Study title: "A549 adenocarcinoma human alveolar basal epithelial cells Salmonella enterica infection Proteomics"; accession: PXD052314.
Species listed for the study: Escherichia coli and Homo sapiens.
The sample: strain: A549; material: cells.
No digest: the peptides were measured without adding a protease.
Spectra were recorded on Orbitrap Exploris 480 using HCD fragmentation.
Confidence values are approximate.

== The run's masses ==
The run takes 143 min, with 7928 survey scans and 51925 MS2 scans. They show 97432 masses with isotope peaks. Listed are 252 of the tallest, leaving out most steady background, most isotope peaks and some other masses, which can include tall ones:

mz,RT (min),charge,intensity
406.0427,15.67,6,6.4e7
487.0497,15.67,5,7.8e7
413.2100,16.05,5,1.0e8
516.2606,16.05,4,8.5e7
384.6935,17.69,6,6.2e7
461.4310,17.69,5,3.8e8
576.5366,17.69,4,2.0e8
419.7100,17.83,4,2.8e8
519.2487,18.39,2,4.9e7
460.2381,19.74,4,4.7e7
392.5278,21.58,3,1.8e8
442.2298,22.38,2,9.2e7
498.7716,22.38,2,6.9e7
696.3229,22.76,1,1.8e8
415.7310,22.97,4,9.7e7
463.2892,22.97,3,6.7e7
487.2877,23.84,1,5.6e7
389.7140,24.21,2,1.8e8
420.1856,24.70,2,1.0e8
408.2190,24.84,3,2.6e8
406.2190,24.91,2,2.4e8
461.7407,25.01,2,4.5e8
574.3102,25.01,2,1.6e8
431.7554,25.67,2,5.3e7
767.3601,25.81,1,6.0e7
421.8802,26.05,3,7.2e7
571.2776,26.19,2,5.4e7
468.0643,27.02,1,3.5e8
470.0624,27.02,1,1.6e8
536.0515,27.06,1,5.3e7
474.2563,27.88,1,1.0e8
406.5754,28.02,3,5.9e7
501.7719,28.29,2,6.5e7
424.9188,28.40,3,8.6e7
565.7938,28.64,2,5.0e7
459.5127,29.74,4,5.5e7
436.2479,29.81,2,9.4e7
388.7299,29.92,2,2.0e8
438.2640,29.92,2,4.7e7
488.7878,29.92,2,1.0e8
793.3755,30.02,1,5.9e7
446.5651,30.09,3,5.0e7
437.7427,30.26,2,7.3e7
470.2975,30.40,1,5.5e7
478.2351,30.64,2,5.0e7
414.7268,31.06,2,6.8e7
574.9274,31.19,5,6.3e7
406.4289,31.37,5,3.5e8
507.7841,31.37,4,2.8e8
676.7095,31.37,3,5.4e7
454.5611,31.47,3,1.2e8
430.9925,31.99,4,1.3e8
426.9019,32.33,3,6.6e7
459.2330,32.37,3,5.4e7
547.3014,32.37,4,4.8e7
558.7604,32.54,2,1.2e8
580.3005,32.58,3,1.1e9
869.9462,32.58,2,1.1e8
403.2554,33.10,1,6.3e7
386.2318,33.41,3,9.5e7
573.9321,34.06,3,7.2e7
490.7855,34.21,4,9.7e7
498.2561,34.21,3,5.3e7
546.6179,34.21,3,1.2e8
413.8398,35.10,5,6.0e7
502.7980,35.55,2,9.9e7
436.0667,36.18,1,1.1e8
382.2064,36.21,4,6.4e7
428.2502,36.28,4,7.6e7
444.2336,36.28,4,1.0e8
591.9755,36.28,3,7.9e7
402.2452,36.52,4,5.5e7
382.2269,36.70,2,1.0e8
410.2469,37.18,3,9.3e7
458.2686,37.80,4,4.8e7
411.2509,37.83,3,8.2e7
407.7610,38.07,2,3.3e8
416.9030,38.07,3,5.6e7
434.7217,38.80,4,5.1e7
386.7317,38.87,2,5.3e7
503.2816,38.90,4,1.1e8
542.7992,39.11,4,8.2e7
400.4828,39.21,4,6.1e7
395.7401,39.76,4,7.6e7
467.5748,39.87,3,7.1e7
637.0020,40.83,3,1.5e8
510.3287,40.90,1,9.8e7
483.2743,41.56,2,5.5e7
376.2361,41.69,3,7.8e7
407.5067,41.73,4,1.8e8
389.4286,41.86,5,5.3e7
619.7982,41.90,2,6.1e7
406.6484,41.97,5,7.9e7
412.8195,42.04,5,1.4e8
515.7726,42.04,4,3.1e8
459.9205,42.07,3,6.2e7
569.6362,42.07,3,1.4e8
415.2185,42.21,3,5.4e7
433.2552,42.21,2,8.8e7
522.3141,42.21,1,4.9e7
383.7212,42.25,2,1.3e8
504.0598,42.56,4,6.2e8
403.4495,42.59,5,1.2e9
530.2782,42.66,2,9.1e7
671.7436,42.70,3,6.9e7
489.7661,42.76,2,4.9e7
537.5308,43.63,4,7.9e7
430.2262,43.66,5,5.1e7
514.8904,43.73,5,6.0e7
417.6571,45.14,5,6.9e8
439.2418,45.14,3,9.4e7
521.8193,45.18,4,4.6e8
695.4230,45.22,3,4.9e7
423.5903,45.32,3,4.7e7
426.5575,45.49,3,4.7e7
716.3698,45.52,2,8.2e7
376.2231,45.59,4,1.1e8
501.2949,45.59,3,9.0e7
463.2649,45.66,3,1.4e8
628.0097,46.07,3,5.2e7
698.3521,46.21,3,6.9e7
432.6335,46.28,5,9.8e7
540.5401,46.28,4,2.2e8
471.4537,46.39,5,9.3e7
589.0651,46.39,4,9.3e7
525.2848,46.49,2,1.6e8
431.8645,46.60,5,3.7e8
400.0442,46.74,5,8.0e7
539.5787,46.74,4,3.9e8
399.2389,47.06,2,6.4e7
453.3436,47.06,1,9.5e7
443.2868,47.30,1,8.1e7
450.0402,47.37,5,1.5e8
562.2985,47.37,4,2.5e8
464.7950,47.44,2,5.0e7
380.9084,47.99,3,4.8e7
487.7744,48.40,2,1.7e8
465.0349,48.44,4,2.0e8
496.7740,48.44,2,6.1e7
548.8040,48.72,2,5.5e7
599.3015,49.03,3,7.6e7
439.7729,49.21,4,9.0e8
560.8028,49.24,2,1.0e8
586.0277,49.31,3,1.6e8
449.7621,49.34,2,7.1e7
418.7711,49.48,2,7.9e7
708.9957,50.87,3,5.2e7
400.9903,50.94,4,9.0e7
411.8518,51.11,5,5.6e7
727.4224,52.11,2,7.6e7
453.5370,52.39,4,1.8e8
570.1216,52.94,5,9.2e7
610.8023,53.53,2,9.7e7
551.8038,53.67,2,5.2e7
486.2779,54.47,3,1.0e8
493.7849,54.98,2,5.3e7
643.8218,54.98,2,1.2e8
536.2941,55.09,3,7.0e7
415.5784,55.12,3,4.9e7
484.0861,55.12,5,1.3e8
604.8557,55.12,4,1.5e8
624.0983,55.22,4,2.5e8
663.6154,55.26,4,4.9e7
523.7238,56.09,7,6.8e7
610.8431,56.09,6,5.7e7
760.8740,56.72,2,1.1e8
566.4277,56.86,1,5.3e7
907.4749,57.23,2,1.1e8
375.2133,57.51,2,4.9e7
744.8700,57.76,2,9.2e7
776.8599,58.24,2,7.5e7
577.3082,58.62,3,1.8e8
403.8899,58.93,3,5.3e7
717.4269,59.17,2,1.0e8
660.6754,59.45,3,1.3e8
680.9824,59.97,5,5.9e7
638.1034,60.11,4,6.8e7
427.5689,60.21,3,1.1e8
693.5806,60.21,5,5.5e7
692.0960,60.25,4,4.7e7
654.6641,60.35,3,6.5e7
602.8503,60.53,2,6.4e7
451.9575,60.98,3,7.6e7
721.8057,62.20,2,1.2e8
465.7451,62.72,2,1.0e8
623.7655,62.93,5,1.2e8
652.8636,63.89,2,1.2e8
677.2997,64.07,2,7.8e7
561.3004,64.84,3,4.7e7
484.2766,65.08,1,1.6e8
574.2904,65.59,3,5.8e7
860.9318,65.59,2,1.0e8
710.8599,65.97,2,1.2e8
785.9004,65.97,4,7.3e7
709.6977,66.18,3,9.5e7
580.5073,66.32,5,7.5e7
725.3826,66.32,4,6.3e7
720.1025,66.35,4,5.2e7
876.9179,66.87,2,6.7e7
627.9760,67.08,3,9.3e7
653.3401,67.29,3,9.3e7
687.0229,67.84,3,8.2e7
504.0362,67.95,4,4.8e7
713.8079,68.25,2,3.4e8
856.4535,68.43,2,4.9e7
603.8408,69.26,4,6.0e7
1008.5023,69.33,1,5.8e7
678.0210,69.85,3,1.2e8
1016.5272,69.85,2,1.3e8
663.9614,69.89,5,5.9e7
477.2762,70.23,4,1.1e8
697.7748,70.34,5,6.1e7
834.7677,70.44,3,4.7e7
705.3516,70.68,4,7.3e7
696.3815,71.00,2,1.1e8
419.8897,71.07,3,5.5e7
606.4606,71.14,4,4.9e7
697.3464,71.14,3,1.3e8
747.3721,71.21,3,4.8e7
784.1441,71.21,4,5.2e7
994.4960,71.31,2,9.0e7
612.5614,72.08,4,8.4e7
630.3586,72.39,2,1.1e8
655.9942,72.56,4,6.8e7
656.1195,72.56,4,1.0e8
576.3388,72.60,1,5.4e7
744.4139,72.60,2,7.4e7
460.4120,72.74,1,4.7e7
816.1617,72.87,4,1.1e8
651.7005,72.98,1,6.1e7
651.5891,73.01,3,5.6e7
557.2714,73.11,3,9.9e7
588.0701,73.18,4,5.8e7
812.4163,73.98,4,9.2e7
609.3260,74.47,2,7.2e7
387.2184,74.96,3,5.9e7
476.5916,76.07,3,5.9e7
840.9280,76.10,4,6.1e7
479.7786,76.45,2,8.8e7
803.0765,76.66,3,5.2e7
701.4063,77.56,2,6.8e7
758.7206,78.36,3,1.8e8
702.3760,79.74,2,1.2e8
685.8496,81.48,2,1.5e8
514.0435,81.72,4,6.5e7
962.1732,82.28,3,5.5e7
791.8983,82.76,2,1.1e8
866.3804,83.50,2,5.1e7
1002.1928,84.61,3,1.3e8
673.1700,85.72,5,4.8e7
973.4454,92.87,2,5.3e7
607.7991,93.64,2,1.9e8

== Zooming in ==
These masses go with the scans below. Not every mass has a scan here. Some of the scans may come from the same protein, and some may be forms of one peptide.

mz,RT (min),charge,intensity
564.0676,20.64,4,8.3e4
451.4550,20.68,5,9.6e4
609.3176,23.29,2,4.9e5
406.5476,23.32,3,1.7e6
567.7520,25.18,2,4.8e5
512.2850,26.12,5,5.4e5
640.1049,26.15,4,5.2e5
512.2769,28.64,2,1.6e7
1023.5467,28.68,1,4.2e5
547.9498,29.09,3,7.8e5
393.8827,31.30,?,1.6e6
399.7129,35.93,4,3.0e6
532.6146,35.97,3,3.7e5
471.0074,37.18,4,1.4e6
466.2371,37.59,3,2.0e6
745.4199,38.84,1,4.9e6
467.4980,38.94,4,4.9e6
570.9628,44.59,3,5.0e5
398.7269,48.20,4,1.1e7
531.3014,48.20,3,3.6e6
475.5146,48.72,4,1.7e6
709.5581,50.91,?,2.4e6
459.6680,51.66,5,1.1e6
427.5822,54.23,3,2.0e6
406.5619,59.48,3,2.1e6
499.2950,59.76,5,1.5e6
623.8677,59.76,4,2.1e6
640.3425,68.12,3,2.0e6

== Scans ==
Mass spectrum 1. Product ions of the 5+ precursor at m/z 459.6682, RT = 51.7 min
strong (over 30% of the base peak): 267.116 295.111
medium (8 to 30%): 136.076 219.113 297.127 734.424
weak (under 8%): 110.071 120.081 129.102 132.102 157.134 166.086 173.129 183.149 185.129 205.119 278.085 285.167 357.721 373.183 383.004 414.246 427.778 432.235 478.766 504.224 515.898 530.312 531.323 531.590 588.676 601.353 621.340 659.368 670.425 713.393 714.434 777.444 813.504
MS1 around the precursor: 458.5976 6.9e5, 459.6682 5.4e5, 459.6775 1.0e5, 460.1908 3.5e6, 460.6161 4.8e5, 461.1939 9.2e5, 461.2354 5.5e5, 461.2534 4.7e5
Interpretation: RQFVPIKVEQIEAGTPGRLR
Assignment confidence: fairly high, 90%
Not ruled out: -
Peak identities: immonium F 120.08, b2 285.17, y8^2 414.25, b3 432.24, y9^2 478.77, y16^3 588.68, y13^2 713.39, b12^2 734.42, y14^2 777.44

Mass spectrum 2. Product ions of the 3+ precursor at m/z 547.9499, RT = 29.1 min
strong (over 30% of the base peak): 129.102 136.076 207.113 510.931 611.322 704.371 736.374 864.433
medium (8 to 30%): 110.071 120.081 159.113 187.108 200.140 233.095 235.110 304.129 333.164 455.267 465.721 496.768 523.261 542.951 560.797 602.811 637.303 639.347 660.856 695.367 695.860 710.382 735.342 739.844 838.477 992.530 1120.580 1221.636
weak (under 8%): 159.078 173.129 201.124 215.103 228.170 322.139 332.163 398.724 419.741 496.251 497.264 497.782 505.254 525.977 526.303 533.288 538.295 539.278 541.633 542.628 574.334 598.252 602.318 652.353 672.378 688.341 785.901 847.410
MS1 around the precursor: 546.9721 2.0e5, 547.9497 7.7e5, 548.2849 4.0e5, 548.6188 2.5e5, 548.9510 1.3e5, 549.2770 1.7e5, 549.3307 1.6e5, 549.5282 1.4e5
Interpretation: AYSVTGAKQVNYRGQ
Assignment confidence: high, 99%
Not ruled out: -
Peak identities: immonium Y 136.08, TG internal 159.08, SV-28 internal 159.11, VT-28 internal 173.13, SV internal 187.11, AK internal 200.14, VT internal 201.12, a2 207.11, b2 235.11, b3-18 304.13, b3 322.14, y8^2 496.77, y4-18 505.25, y4 523.26, y10^2 560.80, y11-18^2 602.32, y11-17^2 602.81, y11^2 611.32, y5 637.30, y12^2 660.86, y13-18^2 695.37, y13-17^2 695.86, y13^2 704.37, y6 736.37, y14^2 785.90, y7-17 847.41, y7 864.43, y8 992.53, y10 1120.58, y11 1221.64

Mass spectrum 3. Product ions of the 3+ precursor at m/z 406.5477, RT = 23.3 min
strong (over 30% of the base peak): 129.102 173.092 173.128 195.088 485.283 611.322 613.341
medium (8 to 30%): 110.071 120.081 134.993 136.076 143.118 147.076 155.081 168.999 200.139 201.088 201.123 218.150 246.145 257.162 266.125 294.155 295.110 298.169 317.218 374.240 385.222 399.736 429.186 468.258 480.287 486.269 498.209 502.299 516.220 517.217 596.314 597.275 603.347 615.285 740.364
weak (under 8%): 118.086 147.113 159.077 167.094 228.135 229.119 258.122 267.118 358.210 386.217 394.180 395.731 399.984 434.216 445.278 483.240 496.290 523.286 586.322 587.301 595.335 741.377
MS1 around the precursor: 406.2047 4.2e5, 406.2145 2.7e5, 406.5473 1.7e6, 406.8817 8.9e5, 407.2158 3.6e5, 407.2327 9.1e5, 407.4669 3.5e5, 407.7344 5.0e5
Interpretation: GHAYSVTGAKQV
Assignment confidence: high, 99%
Not ruled out: -
Peak identities: immonium H 110.07, y1 118.09, immonium Y 136.08, a2 167.09, b2 195.09, y2-18 228.14, y2-17 229.12, y2 246.15, GAK internal 257.16, b3 266.13, TGAK internal 358.21, y3 374.24, GAKQ internal 385.22, y8-18^2 386.22, b4 429.19, y4 445.28, b5-18 498.21, y5 502.30, b5 516.22, y6-17 586.32, b6-18 597.28, y6 603.35, b6 615.29

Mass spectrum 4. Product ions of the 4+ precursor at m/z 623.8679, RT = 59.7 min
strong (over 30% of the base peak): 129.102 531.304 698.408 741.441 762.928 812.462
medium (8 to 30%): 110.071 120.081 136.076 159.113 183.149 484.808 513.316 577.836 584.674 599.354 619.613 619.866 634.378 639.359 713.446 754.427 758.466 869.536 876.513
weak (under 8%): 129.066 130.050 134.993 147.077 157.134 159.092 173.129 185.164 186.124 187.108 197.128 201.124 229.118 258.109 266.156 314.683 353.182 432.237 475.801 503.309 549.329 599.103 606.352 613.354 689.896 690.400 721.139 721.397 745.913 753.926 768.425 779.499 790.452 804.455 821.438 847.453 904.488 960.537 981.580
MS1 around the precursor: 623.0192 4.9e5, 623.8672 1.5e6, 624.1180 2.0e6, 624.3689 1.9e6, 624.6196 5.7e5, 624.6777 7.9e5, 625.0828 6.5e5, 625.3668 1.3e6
Compared with scan 1, the neutral mass is about 198.14 Da heavier. Shared peaks include scan 1's b3. Moved by the same mass, divided by the ion's charge: scan 1's y8^2 to 513.32 (y10^2 here), y9^2 to 577.84 (y11^2 here), y13^2 to 812.46 (y15^2 here), y14^2 to 876.51 (y16^2 here).
Interpretation: RQFVPIKVEQIEAGTPGRLRVV
Assignment confidence: fairly high, 90%
Not ruled out: -
Peak identities: immonium F 120.08, AG internal 129.07, VP internal 197.13, VE-28 internal 201.12, VE internal 229.12, EQ internal 258.11, b4^2 266.16, b5^2 314.68, b3 432.24, b8-18^2 475.80, b8^2 484.81, a4 503.31, y10^2 513.32, b4 531.30, b9^2 549.33, y11^2 577.84, y16^3 584.67, b10^2 613.35, prec-17^4 619.61, prec-17^4 isotope 619.87, y12^2 634.38, y13-17^2 689.90, y13-17^2 isotope 690.40, y13^2 698.41, a6 713.45, b6 741.44, y14-18^2 753.93, y14-18^2 isotope 754.43, y14^2 762.93, y15^2 812.46, b7 869.54, y16^2 876.51, y18^2 981.58

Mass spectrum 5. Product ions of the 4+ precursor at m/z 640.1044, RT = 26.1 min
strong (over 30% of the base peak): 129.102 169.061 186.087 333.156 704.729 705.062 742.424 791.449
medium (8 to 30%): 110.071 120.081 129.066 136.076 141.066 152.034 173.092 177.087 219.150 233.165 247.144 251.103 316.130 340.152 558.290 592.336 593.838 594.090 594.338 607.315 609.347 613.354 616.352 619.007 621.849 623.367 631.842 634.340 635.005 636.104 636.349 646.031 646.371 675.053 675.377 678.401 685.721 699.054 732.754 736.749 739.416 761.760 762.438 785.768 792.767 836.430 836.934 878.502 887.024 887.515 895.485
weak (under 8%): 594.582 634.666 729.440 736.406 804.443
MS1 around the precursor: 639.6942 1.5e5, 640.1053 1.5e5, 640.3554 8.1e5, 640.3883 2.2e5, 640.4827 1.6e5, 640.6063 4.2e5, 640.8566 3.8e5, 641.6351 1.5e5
Interpretation: GQFIGPHRIKATNNKGKEKIYSA
Assignment confidence: fairly high, 90%
Not ruled out: -
Peak identities: immonium H 110.07, immonium F 120.08, immonium Y 136.08, b2-17 169.06, AT internal 173.09, y2 177.09, b2 186.09, YS internal 251.10, b3-17 316.13, b3 333.16, y3 340.15, y21^4 593.84, y21^4 isotope 594.09, b11-18^2 594.34, y18^3 685.72, y19^3 704.73, y19^3 isotope 705.06, y20^3 742.42, y21^3 791.45, y8 895.49

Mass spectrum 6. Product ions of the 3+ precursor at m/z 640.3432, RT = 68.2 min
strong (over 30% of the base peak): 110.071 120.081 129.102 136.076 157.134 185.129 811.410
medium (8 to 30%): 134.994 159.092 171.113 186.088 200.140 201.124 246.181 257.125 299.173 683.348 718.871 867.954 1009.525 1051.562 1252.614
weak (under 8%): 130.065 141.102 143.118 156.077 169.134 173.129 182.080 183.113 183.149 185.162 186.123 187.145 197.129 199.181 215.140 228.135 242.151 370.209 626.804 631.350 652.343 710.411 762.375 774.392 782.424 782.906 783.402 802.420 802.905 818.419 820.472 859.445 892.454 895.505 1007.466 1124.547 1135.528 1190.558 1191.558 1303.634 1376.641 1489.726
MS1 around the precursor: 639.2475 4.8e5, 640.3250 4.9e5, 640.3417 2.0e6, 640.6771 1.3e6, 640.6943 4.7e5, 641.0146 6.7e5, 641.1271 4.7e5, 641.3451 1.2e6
Interpretation: ALLGQALQDSRNYGWKV
Assignment confidence: high, 99%
Not ruled out: -
Peak identities: immonium Y 136.08, LG-28 internal 143.12, a2 157.13, immonium W 159.09, LG internal 171.11, b2 185.13, GQ internal 186.09, LQ internal 242.15, y2 246.18, GQA internal 257.13, LGQ internal 299.17, LGQA internal 370.21, y10^2 626.80, y5 652.34, y11^2 683.35, y12^2 718.87, y13-17^2 774.39, y13^2 782.91, y13^2 isotope 783.40, y14-17^2 802.91, y14^2 811.41, y15-17^2 859.45, y15^2 867.95, b16-18^2 892.45, y8 1009.53, y9 1124.55, y10 1252.61

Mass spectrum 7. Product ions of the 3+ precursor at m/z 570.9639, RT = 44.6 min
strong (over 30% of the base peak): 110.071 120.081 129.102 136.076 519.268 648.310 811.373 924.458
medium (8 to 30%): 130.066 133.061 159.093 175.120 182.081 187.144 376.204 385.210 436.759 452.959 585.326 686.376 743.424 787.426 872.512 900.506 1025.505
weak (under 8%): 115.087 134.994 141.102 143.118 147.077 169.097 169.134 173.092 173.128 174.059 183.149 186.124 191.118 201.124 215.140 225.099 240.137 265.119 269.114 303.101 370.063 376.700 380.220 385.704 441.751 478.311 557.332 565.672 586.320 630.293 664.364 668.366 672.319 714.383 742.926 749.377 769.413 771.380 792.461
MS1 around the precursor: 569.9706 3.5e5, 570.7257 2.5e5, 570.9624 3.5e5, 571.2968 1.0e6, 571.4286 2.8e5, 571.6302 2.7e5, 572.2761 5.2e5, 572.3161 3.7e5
Interpretation: RKWNTTLYEGTWR
Assignment confidence: high, 98%
Not ruled out: -
Peak identities: immonium Y 136.08, immonium W 159.09, y1 175.12, TL-28 internal 187.14, TL internal 215.14, b6-18^2 385.21, b6-17^2 385.70, b7-18^2 441.75, y4 519.27, a4 557.33, b4 585.33, y5 648.31, b5-18 668.37, b5 686.38, b6-18 769.41, b6 787.43, y6 811.37, a7 872.51, b7 900.51, y7 924.46, y8 1025.51

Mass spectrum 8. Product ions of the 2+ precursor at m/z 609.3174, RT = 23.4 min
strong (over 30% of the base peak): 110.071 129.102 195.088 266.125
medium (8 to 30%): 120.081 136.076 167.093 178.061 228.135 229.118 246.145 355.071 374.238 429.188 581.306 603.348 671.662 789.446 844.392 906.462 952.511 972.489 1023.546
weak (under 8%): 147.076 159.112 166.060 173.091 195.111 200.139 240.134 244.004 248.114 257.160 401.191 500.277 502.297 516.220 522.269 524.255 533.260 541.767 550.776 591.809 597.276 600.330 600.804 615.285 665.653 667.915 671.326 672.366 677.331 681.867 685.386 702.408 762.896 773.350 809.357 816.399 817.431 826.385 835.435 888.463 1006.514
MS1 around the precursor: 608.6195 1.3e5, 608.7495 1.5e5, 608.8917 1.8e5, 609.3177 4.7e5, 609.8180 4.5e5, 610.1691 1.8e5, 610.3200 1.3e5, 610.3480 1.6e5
Same neutral mass as scan 3, in a different charge state and at about the same time. The peaks in common include that scan's b3, b4, b5, b6, y2, y3, y5 and y6.
Interpretation: GHAYSVTGAKQV
Assignment confidence: high, 99%
Not ruled out: -
Peak identities: immonium H 110.07, immonium Y 136.08, a2 167.09, b2 195.09, AK internal 200.14, y2-18 228.14, y2-17 229.12, y2 246.15, b3-18 248.11, KQ internal 257.16, b3 266.13, y3 374.24, a4 401.19, b4 429.19, y5 502.30, b5 516.22, b11-18^2 541.77, b11^2 550.78, b6-18 597.28, prec-17^2 600.80, y6 603.35, b6 615.29, y7-17 685.39, y7 702.41, b8 773.35, y8 789.45, a9 816.40, b9-18 826.39, b9 844.39, y9 952.51, b10 972.49, y10-17 1006.51, y10 1023.55

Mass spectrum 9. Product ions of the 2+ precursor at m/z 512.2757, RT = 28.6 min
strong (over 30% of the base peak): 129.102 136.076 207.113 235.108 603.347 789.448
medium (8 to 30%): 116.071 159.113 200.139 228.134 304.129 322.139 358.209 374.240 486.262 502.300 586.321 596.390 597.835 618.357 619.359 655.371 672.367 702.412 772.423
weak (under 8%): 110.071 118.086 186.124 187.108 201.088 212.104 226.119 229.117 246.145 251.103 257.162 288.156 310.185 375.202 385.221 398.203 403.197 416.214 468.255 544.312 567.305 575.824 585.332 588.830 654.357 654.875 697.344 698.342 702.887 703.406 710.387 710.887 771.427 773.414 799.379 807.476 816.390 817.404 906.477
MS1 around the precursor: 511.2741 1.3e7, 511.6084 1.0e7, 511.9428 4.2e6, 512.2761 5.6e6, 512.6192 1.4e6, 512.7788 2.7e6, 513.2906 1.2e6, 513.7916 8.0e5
Compared with scan 8, this peptide measures about 194.08 Da lighter. The peaks in common include that scan's y2, y3, y5, y6, y7 and y8. Moved by the same mass: scan 8's b4 to 235.11 (b2 here), b5 to 322.14 (b3 here).
Interpretation: AYSVTGAKQV
Assignment confidence: high, 99%
Not ruled out: -
Peak identities: y1 118.09, immonium Y 136.08, SV-28 internal 159.11, SV internal 187.11, AK internal 200.14, a2 207.11, y2-18 228.13, y2-17 229.12, b2 235.11, y2 246.15, YS internal 251.10, KQ internal 257.16, SVT internal 288.16, b3-18 304.13, b3 322.14, TGAK internal 358.21, y3 374.24, GAKQ internal 385.22, b4-18 403.20, y5 502.30, y6-18 585.33, y6-17 586.32, y6 603.35, y7 702.41, y8-17 772.42, y8 789.45, b9 906.48

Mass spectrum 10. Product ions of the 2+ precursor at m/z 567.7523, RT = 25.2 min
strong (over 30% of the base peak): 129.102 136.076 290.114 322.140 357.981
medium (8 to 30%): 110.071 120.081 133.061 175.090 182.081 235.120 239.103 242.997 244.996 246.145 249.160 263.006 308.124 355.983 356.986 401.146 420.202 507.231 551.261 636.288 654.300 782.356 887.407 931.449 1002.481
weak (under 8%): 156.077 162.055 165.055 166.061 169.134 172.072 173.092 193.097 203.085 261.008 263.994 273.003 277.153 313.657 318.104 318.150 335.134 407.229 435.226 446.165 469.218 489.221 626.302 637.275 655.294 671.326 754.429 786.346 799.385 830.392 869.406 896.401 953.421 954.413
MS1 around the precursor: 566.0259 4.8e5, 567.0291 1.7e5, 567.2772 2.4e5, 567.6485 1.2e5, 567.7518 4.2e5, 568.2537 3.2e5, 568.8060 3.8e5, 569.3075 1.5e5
Interpretation: PHGQSFQNGY
Assignment confidence: high, 99%
Not ruled out: -
Peak identities: immonium H 110.07, immonium F 120.08, immonium Y 136.08, y1 182.08, b2 235.12, y2 239.10, y3-18 335.13, b4 420.20, b5-18 489.22, b5 507.23, a6 626.30, b6-18 636.29, b6-17 637.28, b6 654.30, b7 782.36, b8 896.40, b9 953.42
Likely co-fragmented peptide: MATNRPDTLD, 2+, precursor 567.27. Ions: b2 203.09, b6 671.33, b8 887.41, y8 931.45, y9 1002.48

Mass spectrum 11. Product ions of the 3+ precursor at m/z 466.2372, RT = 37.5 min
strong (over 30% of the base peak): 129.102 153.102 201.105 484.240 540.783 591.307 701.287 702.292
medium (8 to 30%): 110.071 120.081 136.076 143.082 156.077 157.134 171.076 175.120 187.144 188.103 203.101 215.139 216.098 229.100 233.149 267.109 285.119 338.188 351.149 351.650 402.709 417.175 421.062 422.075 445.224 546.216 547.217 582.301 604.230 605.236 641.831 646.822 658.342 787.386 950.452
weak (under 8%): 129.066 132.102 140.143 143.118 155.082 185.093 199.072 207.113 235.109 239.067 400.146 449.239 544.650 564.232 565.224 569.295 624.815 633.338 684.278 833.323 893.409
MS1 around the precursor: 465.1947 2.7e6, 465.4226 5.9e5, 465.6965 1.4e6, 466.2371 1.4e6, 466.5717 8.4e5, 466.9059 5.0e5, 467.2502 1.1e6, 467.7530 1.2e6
Interpretation: NTTLYEGTWRR
Assignment confidence: high, 99%
Not ruled out: -
Peak identities: immonium Y 136.08, y1 175.12, a2 188.10, b2-17 199.07, b2 216.10, y5^2 338.19, y6^2 402.71, y7^2 484.24, y8^2 540.78, y9-18^2 582.30, y9^2 591.31, y10^2 641.83, y5-17 658.34, y6-17 787.39, y7-17 950.45

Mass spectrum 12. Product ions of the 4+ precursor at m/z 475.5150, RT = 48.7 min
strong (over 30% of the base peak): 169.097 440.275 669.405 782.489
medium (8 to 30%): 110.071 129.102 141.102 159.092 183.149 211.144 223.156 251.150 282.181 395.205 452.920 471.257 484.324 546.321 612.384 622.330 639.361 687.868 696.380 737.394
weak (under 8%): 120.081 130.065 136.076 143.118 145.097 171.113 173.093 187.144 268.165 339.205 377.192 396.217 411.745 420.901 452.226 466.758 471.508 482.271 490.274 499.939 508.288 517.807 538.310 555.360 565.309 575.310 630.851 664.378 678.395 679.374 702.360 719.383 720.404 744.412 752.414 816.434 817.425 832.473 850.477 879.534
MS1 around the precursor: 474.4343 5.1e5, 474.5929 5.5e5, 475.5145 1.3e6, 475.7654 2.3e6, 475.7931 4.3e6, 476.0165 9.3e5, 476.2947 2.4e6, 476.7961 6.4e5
Interpretation: HIGSLNWGYRVALREK
Assignment confidence: fairly high, 90%
Not ruled out: -
Peak identities: immonium H 110.07, y1-18 129.10, immonium Y 136.08, immonium W 159.09, a2 223.16, b2 251.15, b4-18 377.19, b4 395.21, prec-17^4 471.26, prec-17^4 isotope 471.51, b5-18 490.27, b5 508.29, y8^2 517.81, y9^2 546.32, b6 622.33, y10-17^2 630.85, y10^2 639.36, y11-17^2 687.87, y11^2 696.38, y12-17^2 744.41, y14-17^2 816.43
Likely co-fragmented peptide: APLGGAPRLV, 2+, precursor 475.79. Ions: b2 169.10, b3 282.18, b4 339.21, y4 484.32, y5 555.36, y6 612.38, y7 669.41, y8 782.49

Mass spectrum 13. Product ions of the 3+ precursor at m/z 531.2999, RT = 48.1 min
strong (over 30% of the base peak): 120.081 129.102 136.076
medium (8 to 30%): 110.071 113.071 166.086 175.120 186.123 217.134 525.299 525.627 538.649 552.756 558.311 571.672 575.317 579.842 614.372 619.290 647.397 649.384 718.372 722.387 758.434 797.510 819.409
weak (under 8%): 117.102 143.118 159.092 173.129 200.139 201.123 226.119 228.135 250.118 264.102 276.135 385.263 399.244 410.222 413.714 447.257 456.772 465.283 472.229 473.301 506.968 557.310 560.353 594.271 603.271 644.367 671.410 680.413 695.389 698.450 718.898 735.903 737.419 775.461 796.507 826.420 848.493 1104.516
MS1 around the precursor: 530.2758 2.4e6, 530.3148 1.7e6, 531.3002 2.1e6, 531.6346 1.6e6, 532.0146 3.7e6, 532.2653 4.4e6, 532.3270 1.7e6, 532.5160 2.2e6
Interpretation: NYRGQVVSLIRMR
Assignment confidence: fairly high, 90%
Not ruled out: -
Peak identities: immonium Y 136.08, y1 175.12, a2 250.12, prec-18^3 525.30, prec-17^3 525.63, b10-17^2 557.31, y4-17 558.31, y10^2 579.84, b5 619.29, y11-17^2 649.38, y5-17 671.41, b6 718.37, y6-17 758.43, y6 775.46
Likely co-fragmented peptide: KGIHFQDYDTTPFQAKTQ, 4+, precursor 532.02. Ions: b2 186.12, y4 447.26, y5 575.32, y6 722.39, b7 826.42, b9 1104.52

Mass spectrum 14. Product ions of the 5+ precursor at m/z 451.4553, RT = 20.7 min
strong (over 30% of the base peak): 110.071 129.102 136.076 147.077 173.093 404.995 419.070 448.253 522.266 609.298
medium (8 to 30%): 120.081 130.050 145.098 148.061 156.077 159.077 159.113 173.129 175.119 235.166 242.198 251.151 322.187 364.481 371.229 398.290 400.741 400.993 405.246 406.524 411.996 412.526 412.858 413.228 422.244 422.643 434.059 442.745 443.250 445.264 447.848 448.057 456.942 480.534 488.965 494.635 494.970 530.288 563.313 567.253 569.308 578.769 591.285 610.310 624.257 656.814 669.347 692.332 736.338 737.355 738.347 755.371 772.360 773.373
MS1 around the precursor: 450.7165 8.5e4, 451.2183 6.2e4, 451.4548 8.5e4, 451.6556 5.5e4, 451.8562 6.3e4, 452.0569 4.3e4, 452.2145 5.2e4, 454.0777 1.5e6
Interpretation: RIKATNNKGKEKIYSAERF
Assignment confidence: fairly high, 90%
Not ruled out: -
Peak identities: immonium F 120.08, immonium Y 136.08, b4^2 235.17, a2 242.20, y2 322.19, b10^3 371.23, b3 398.29, prec-18^5 447.85, b12^3 456.94, b13^3 494.64, b13^3 isotope 494.97, y4 522.27, y5-18 591.29, y5 609.30, y6 772.36

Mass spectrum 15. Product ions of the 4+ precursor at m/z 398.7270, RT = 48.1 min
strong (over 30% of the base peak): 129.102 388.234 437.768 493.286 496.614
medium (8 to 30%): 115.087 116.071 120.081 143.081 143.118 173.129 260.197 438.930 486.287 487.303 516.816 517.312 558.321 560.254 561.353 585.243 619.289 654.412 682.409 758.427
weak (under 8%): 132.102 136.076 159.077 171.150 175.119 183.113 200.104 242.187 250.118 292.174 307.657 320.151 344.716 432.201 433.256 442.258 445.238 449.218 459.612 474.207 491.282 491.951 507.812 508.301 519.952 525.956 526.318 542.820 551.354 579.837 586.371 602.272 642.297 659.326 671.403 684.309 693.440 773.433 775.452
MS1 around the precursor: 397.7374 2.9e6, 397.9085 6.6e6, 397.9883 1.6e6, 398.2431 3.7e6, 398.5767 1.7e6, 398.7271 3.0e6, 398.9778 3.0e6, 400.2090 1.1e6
Same neutral mass as scan 13, at another charge and at about the same time. Recurring here: that scan's b5, y1, y6 and y10^2.
Interpretation: NYRGQVVSLIRMR
Assignment confidence: high, 99%
Not ruled out: -
Peak identities: immonium Y 136.08, y1 175.12, a2 250.12, y5^2 344.72, y6^2 388.23, y7^2 437.77, y11^3 438.93, y3-17 445.24, b4-17 474.21, y8^2 487.30, y12^3 493.29, y9-17^2 542.82, y4-17 558.32, y10^2 579.84, b5-17 602.27, b5 619.29, y5-17 671.40, y6-17 758.43, y6 775.45

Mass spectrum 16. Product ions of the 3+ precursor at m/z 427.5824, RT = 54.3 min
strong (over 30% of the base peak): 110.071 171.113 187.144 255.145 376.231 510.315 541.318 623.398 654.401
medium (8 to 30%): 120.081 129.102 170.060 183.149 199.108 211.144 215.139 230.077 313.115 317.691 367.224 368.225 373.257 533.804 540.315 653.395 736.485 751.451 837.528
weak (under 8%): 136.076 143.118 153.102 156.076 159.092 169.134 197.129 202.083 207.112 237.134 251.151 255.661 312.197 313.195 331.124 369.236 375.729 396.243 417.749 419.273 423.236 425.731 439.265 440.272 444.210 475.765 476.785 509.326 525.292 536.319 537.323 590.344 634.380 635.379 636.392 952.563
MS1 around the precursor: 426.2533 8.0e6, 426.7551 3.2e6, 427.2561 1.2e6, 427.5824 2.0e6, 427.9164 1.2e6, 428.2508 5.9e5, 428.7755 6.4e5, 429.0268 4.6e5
Interpretation: TLNDTLLHRVV
Assignment confidence: high, 99%
Not ruled out: -
Peak identities: immonium H 110.07, a2 187.14, b2-18 197.13, ND-28 internal 202.08, b2 215.14, ND internal 230.08, LH internal 251.15, y4^2 255.66, NDT-18 internal 313.12, NDT internal 331.12, y3 373.26, y7^2 419.27, b4 444.21, y8^2 476.79, y4 510.32, y9-17^2 525.29, y9^2 533.80, y10^2 590.34, y5 623.40, y6 736.49, y7 837.53, y8 952.56

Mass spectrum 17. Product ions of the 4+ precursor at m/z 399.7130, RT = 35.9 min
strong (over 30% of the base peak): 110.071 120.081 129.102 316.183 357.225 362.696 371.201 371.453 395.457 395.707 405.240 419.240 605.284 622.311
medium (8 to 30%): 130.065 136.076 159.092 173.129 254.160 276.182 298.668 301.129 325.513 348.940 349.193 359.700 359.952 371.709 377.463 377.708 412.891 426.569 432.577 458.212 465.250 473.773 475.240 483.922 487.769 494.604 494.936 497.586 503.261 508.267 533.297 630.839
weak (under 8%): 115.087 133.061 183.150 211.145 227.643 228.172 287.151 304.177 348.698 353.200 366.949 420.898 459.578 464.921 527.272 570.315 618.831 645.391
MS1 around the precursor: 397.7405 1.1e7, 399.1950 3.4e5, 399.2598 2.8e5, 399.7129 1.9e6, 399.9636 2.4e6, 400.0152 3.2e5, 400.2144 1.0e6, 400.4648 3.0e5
Interpretation: ADRPRQIHFRWN
Assignment confidence: high, 99%
Not ruled out: -
Peak identities: immonium H 110.07, immonium F 120.08, y1 133.06, immonium W 159.09, b5^2 298.67, y2-18 301.13, b8^3 325.51, y10^4 353.20, b6^2 362.70, prec-17^4 395.46, prec-17^4 isotope 395.71, b7^2 419.24, b10^3 426.57, y3-17 458.21, y3 475.24, b8^2 487.77, y4-17 605.28, y9-17^2 618.83, y4 622.31, b10-17^2 630.84

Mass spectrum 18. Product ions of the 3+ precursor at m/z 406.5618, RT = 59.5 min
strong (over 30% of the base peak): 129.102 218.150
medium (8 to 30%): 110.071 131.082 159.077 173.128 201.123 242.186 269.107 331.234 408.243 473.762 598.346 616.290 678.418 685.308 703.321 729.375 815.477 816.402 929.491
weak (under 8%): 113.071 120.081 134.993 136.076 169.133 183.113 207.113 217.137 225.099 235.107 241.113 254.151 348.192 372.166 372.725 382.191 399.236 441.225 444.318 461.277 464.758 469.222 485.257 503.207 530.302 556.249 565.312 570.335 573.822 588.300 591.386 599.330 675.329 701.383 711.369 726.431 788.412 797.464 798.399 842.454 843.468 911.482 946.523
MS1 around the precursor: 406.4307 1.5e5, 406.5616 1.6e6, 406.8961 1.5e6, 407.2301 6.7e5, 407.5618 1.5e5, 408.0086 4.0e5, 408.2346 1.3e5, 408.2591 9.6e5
Interpretation: ASLMHSFILKA
Assignment confidence: high, 99%
Not ruled out: -
Peak identities: immonium H 110.07, immonium F 120.08, a2 131.08, b2 159.08, y2-17 201.12, y2 218.15, b3-18 254.15, y3 331.23, SFI internal 348.19, HSF internal 372.17, LMH internal 382.19, y7-18^2 399.24, y7^2 408.24, y4 444.32, SFIL internal 461.28, y8-18^2 464.76, SLMH internal 469.22, y8^2 473.76, MHSF internal 503.21, y9^2 530.30, y10-17^2 565.31, y10^2 573.82, y5 591.39, y6 678.42, y7-18 797.46, y7 815.48, y8-17 929.49, y8 946.52

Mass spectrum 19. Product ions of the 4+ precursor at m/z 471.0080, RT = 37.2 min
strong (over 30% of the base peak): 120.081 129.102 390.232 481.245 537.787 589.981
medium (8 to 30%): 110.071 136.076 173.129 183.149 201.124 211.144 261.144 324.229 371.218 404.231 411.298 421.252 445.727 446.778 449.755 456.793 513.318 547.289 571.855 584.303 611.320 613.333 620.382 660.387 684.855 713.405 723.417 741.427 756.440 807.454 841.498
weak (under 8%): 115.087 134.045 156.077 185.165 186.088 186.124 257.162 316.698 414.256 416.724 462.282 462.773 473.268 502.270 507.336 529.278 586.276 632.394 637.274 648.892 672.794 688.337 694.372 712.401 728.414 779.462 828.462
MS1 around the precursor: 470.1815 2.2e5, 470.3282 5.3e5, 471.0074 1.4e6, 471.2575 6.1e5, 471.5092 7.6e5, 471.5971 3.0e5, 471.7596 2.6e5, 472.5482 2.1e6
Interpretation: LKRDFFLANASRARSE
Assignment confidence: fairly high, 90%
Not ruled out: -
Peak identities: immonium F 120.08, AN internal 186.09, b4^2 257.16, b6^2 404.23, y8^2 445.73, y9^2 481.25, b4 513.32, y10-17^2 529.28, y10^2 537.79, y14^3 547.29, y15^3 589.98, y11^2 611.32, a5 632.39, b5 660.39, y12^2 684.86, y6-17 688.34, a6 779.46, b6 807.45

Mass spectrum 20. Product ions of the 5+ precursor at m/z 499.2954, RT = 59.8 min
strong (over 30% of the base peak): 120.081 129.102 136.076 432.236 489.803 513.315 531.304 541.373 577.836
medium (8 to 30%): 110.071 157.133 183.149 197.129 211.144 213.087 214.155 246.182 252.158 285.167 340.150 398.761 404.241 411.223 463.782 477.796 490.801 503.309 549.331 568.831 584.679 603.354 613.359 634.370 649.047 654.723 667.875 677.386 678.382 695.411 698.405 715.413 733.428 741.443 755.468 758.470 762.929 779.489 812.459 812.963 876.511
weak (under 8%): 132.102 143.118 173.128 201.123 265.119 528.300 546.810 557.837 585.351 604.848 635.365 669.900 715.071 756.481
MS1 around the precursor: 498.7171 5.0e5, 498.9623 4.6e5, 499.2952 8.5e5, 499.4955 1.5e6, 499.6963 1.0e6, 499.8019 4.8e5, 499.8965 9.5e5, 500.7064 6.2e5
The same neutral mass as scan 4, in a different charge state and at about the same time. The peaks in common include scan 4's b10^2, y10^2, y11^2, y13^2, y14^2, y15^2, y16^2 and y16^3.
Interpretation: RQFVPIKVEQIEAGTPGRLRVV
Assignment confidence: high, 99%
Not ruled out: -
Peak identities: immonium F 120.08, PI-28 internal 183.15, VP internal 197.13, PI internal 211.14, b2 285.17, y7^2 398.76, a3 404.24, b3 432.24, y9^2 477.80, a4 503.31, y10^2 513.32, b4 531.30, b9^2 549.33, y11-18^2 568.83, y11^2 577.84, y16^3 584.68, b10-17^2 604.85, b10^2 613.36, y18^3 654.72, b11^2 669.90, PIKVEQ internal 695.41, y13^2 698.41, b6 741.44, y14^2 762.93, y7-17 779.49, y15^2 812.46, y15^2 isotope 812.96, y16^2 876.51

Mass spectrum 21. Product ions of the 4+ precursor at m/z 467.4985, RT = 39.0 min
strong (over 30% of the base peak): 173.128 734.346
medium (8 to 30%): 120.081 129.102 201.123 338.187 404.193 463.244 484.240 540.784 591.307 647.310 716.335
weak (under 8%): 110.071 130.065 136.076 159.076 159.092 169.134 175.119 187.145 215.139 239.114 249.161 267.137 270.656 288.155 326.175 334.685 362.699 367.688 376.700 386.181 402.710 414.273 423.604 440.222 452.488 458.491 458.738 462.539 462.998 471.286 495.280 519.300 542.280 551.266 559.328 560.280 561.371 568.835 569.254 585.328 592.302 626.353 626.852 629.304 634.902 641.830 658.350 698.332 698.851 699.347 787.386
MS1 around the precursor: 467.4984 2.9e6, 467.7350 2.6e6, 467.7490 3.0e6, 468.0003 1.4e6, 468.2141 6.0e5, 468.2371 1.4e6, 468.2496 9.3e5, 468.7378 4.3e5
Against scan 11, the neutral mass is about 470.28 Da heavier. Shared peaks include scan 11's y1, y5^2, y6^2, y7^2, y8^2, y9^2 and y10^2.
Interpretation: RKWNTTLYEGTWRR
Assignment confidence: high, 99%
Not ruled out: -
Peak identities: immonium Y 136.08, immonium W 159.09, y1 175.12, b5-18^2 334.69, y5^2 338.19, y6^2 402.71, prec-18^4 463.00, prec-17^4 463.24, b3 471.29, y7^2 484.24, y8^2 540.78, b4 585.33, y9^2 591.31, y10^2 641.83, y5-17 658.35, y11^2 698.85, y11^2 isotope 699.35, y6-17 787.39

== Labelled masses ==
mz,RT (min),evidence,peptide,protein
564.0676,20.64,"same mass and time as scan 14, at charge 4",RIKATNNKGKEKIYSAERF,TXNRD1
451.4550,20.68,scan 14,RIKATNNKGKEKIYSAERF,TXNRD1
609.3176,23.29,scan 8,GHAYSVTGAKQV,CAPN1
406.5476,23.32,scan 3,GHAYSVTGAKQV,CAPN1
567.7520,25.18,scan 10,PHGQSFQNGY,CAPN1
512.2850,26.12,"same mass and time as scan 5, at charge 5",GQFIGPHRIKATNNKGKEKIYSA,TXNRD1
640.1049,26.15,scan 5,GQFIGPHRIKATNNKGKEKIYSA,TXNRD1
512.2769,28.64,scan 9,AYSVTGAKQV,CAPN1
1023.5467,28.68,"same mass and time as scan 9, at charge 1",AYSVTGAKQV,CAPN1
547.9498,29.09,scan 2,AYSVTGAKQVNYRGQ,CAPN1
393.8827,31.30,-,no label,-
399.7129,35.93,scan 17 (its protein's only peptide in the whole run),ADRPRQIHFRWN,CPEB2 (rests on one peptide)
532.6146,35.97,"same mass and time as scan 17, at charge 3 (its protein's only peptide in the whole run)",ADRPRQIHFRWN,CPEB2 (rests on one peptide)
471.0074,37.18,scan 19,LKRDFFLANASRARSE,CAPN1
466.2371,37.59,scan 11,NTTLYEGTWRR,CAPN1
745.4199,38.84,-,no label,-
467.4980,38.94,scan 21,RKWNTTLYEGTWRR,CAPN1
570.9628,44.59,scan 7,RKWNTTLYEGTWR,CAPN1
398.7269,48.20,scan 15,NYRGQVVSLIRMR,CAPN1
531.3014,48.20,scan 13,NYRGQVVSLIRMR,CAPN1
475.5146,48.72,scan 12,HIGSLNWGYRVALREK,TXNRD1
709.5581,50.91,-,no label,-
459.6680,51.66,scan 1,RQFVPIKVEQIEAGTPGRLR,TXNRD1
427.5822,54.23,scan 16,TLNDTLLHRVV,CAPN1
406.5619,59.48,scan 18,ASLMHSFILKA,DYNLRB1
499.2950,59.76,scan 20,RQFVPIKVEQIEAGTPGRLRVV,TXNRD1
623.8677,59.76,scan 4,RQFVPIKVEQIEAGTPGRLRVV,TXNRD1
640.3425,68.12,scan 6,ALLGQALQDSRNYGWKV,TXNRD1

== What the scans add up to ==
- Scans 1, 4, 5, 6, 12, 14 and 20: 6 peptides of Thioredoxin reductase 1, cytoplasmic (TXNRD1, Q16881). These scans cover residues 224-240, 258-273, 282-307 and 399-420 of its 649 residues.
- Scans 2, 3, 7, 8, 9, 10, 11, 13, 15, 16, 19 and 21: 10 peptides of Calpain-1 catalytic subunit (CAPN1, P07384). These scans cover residues 125-145, 271-295, 364-377 and 460-475 of its 714 residues.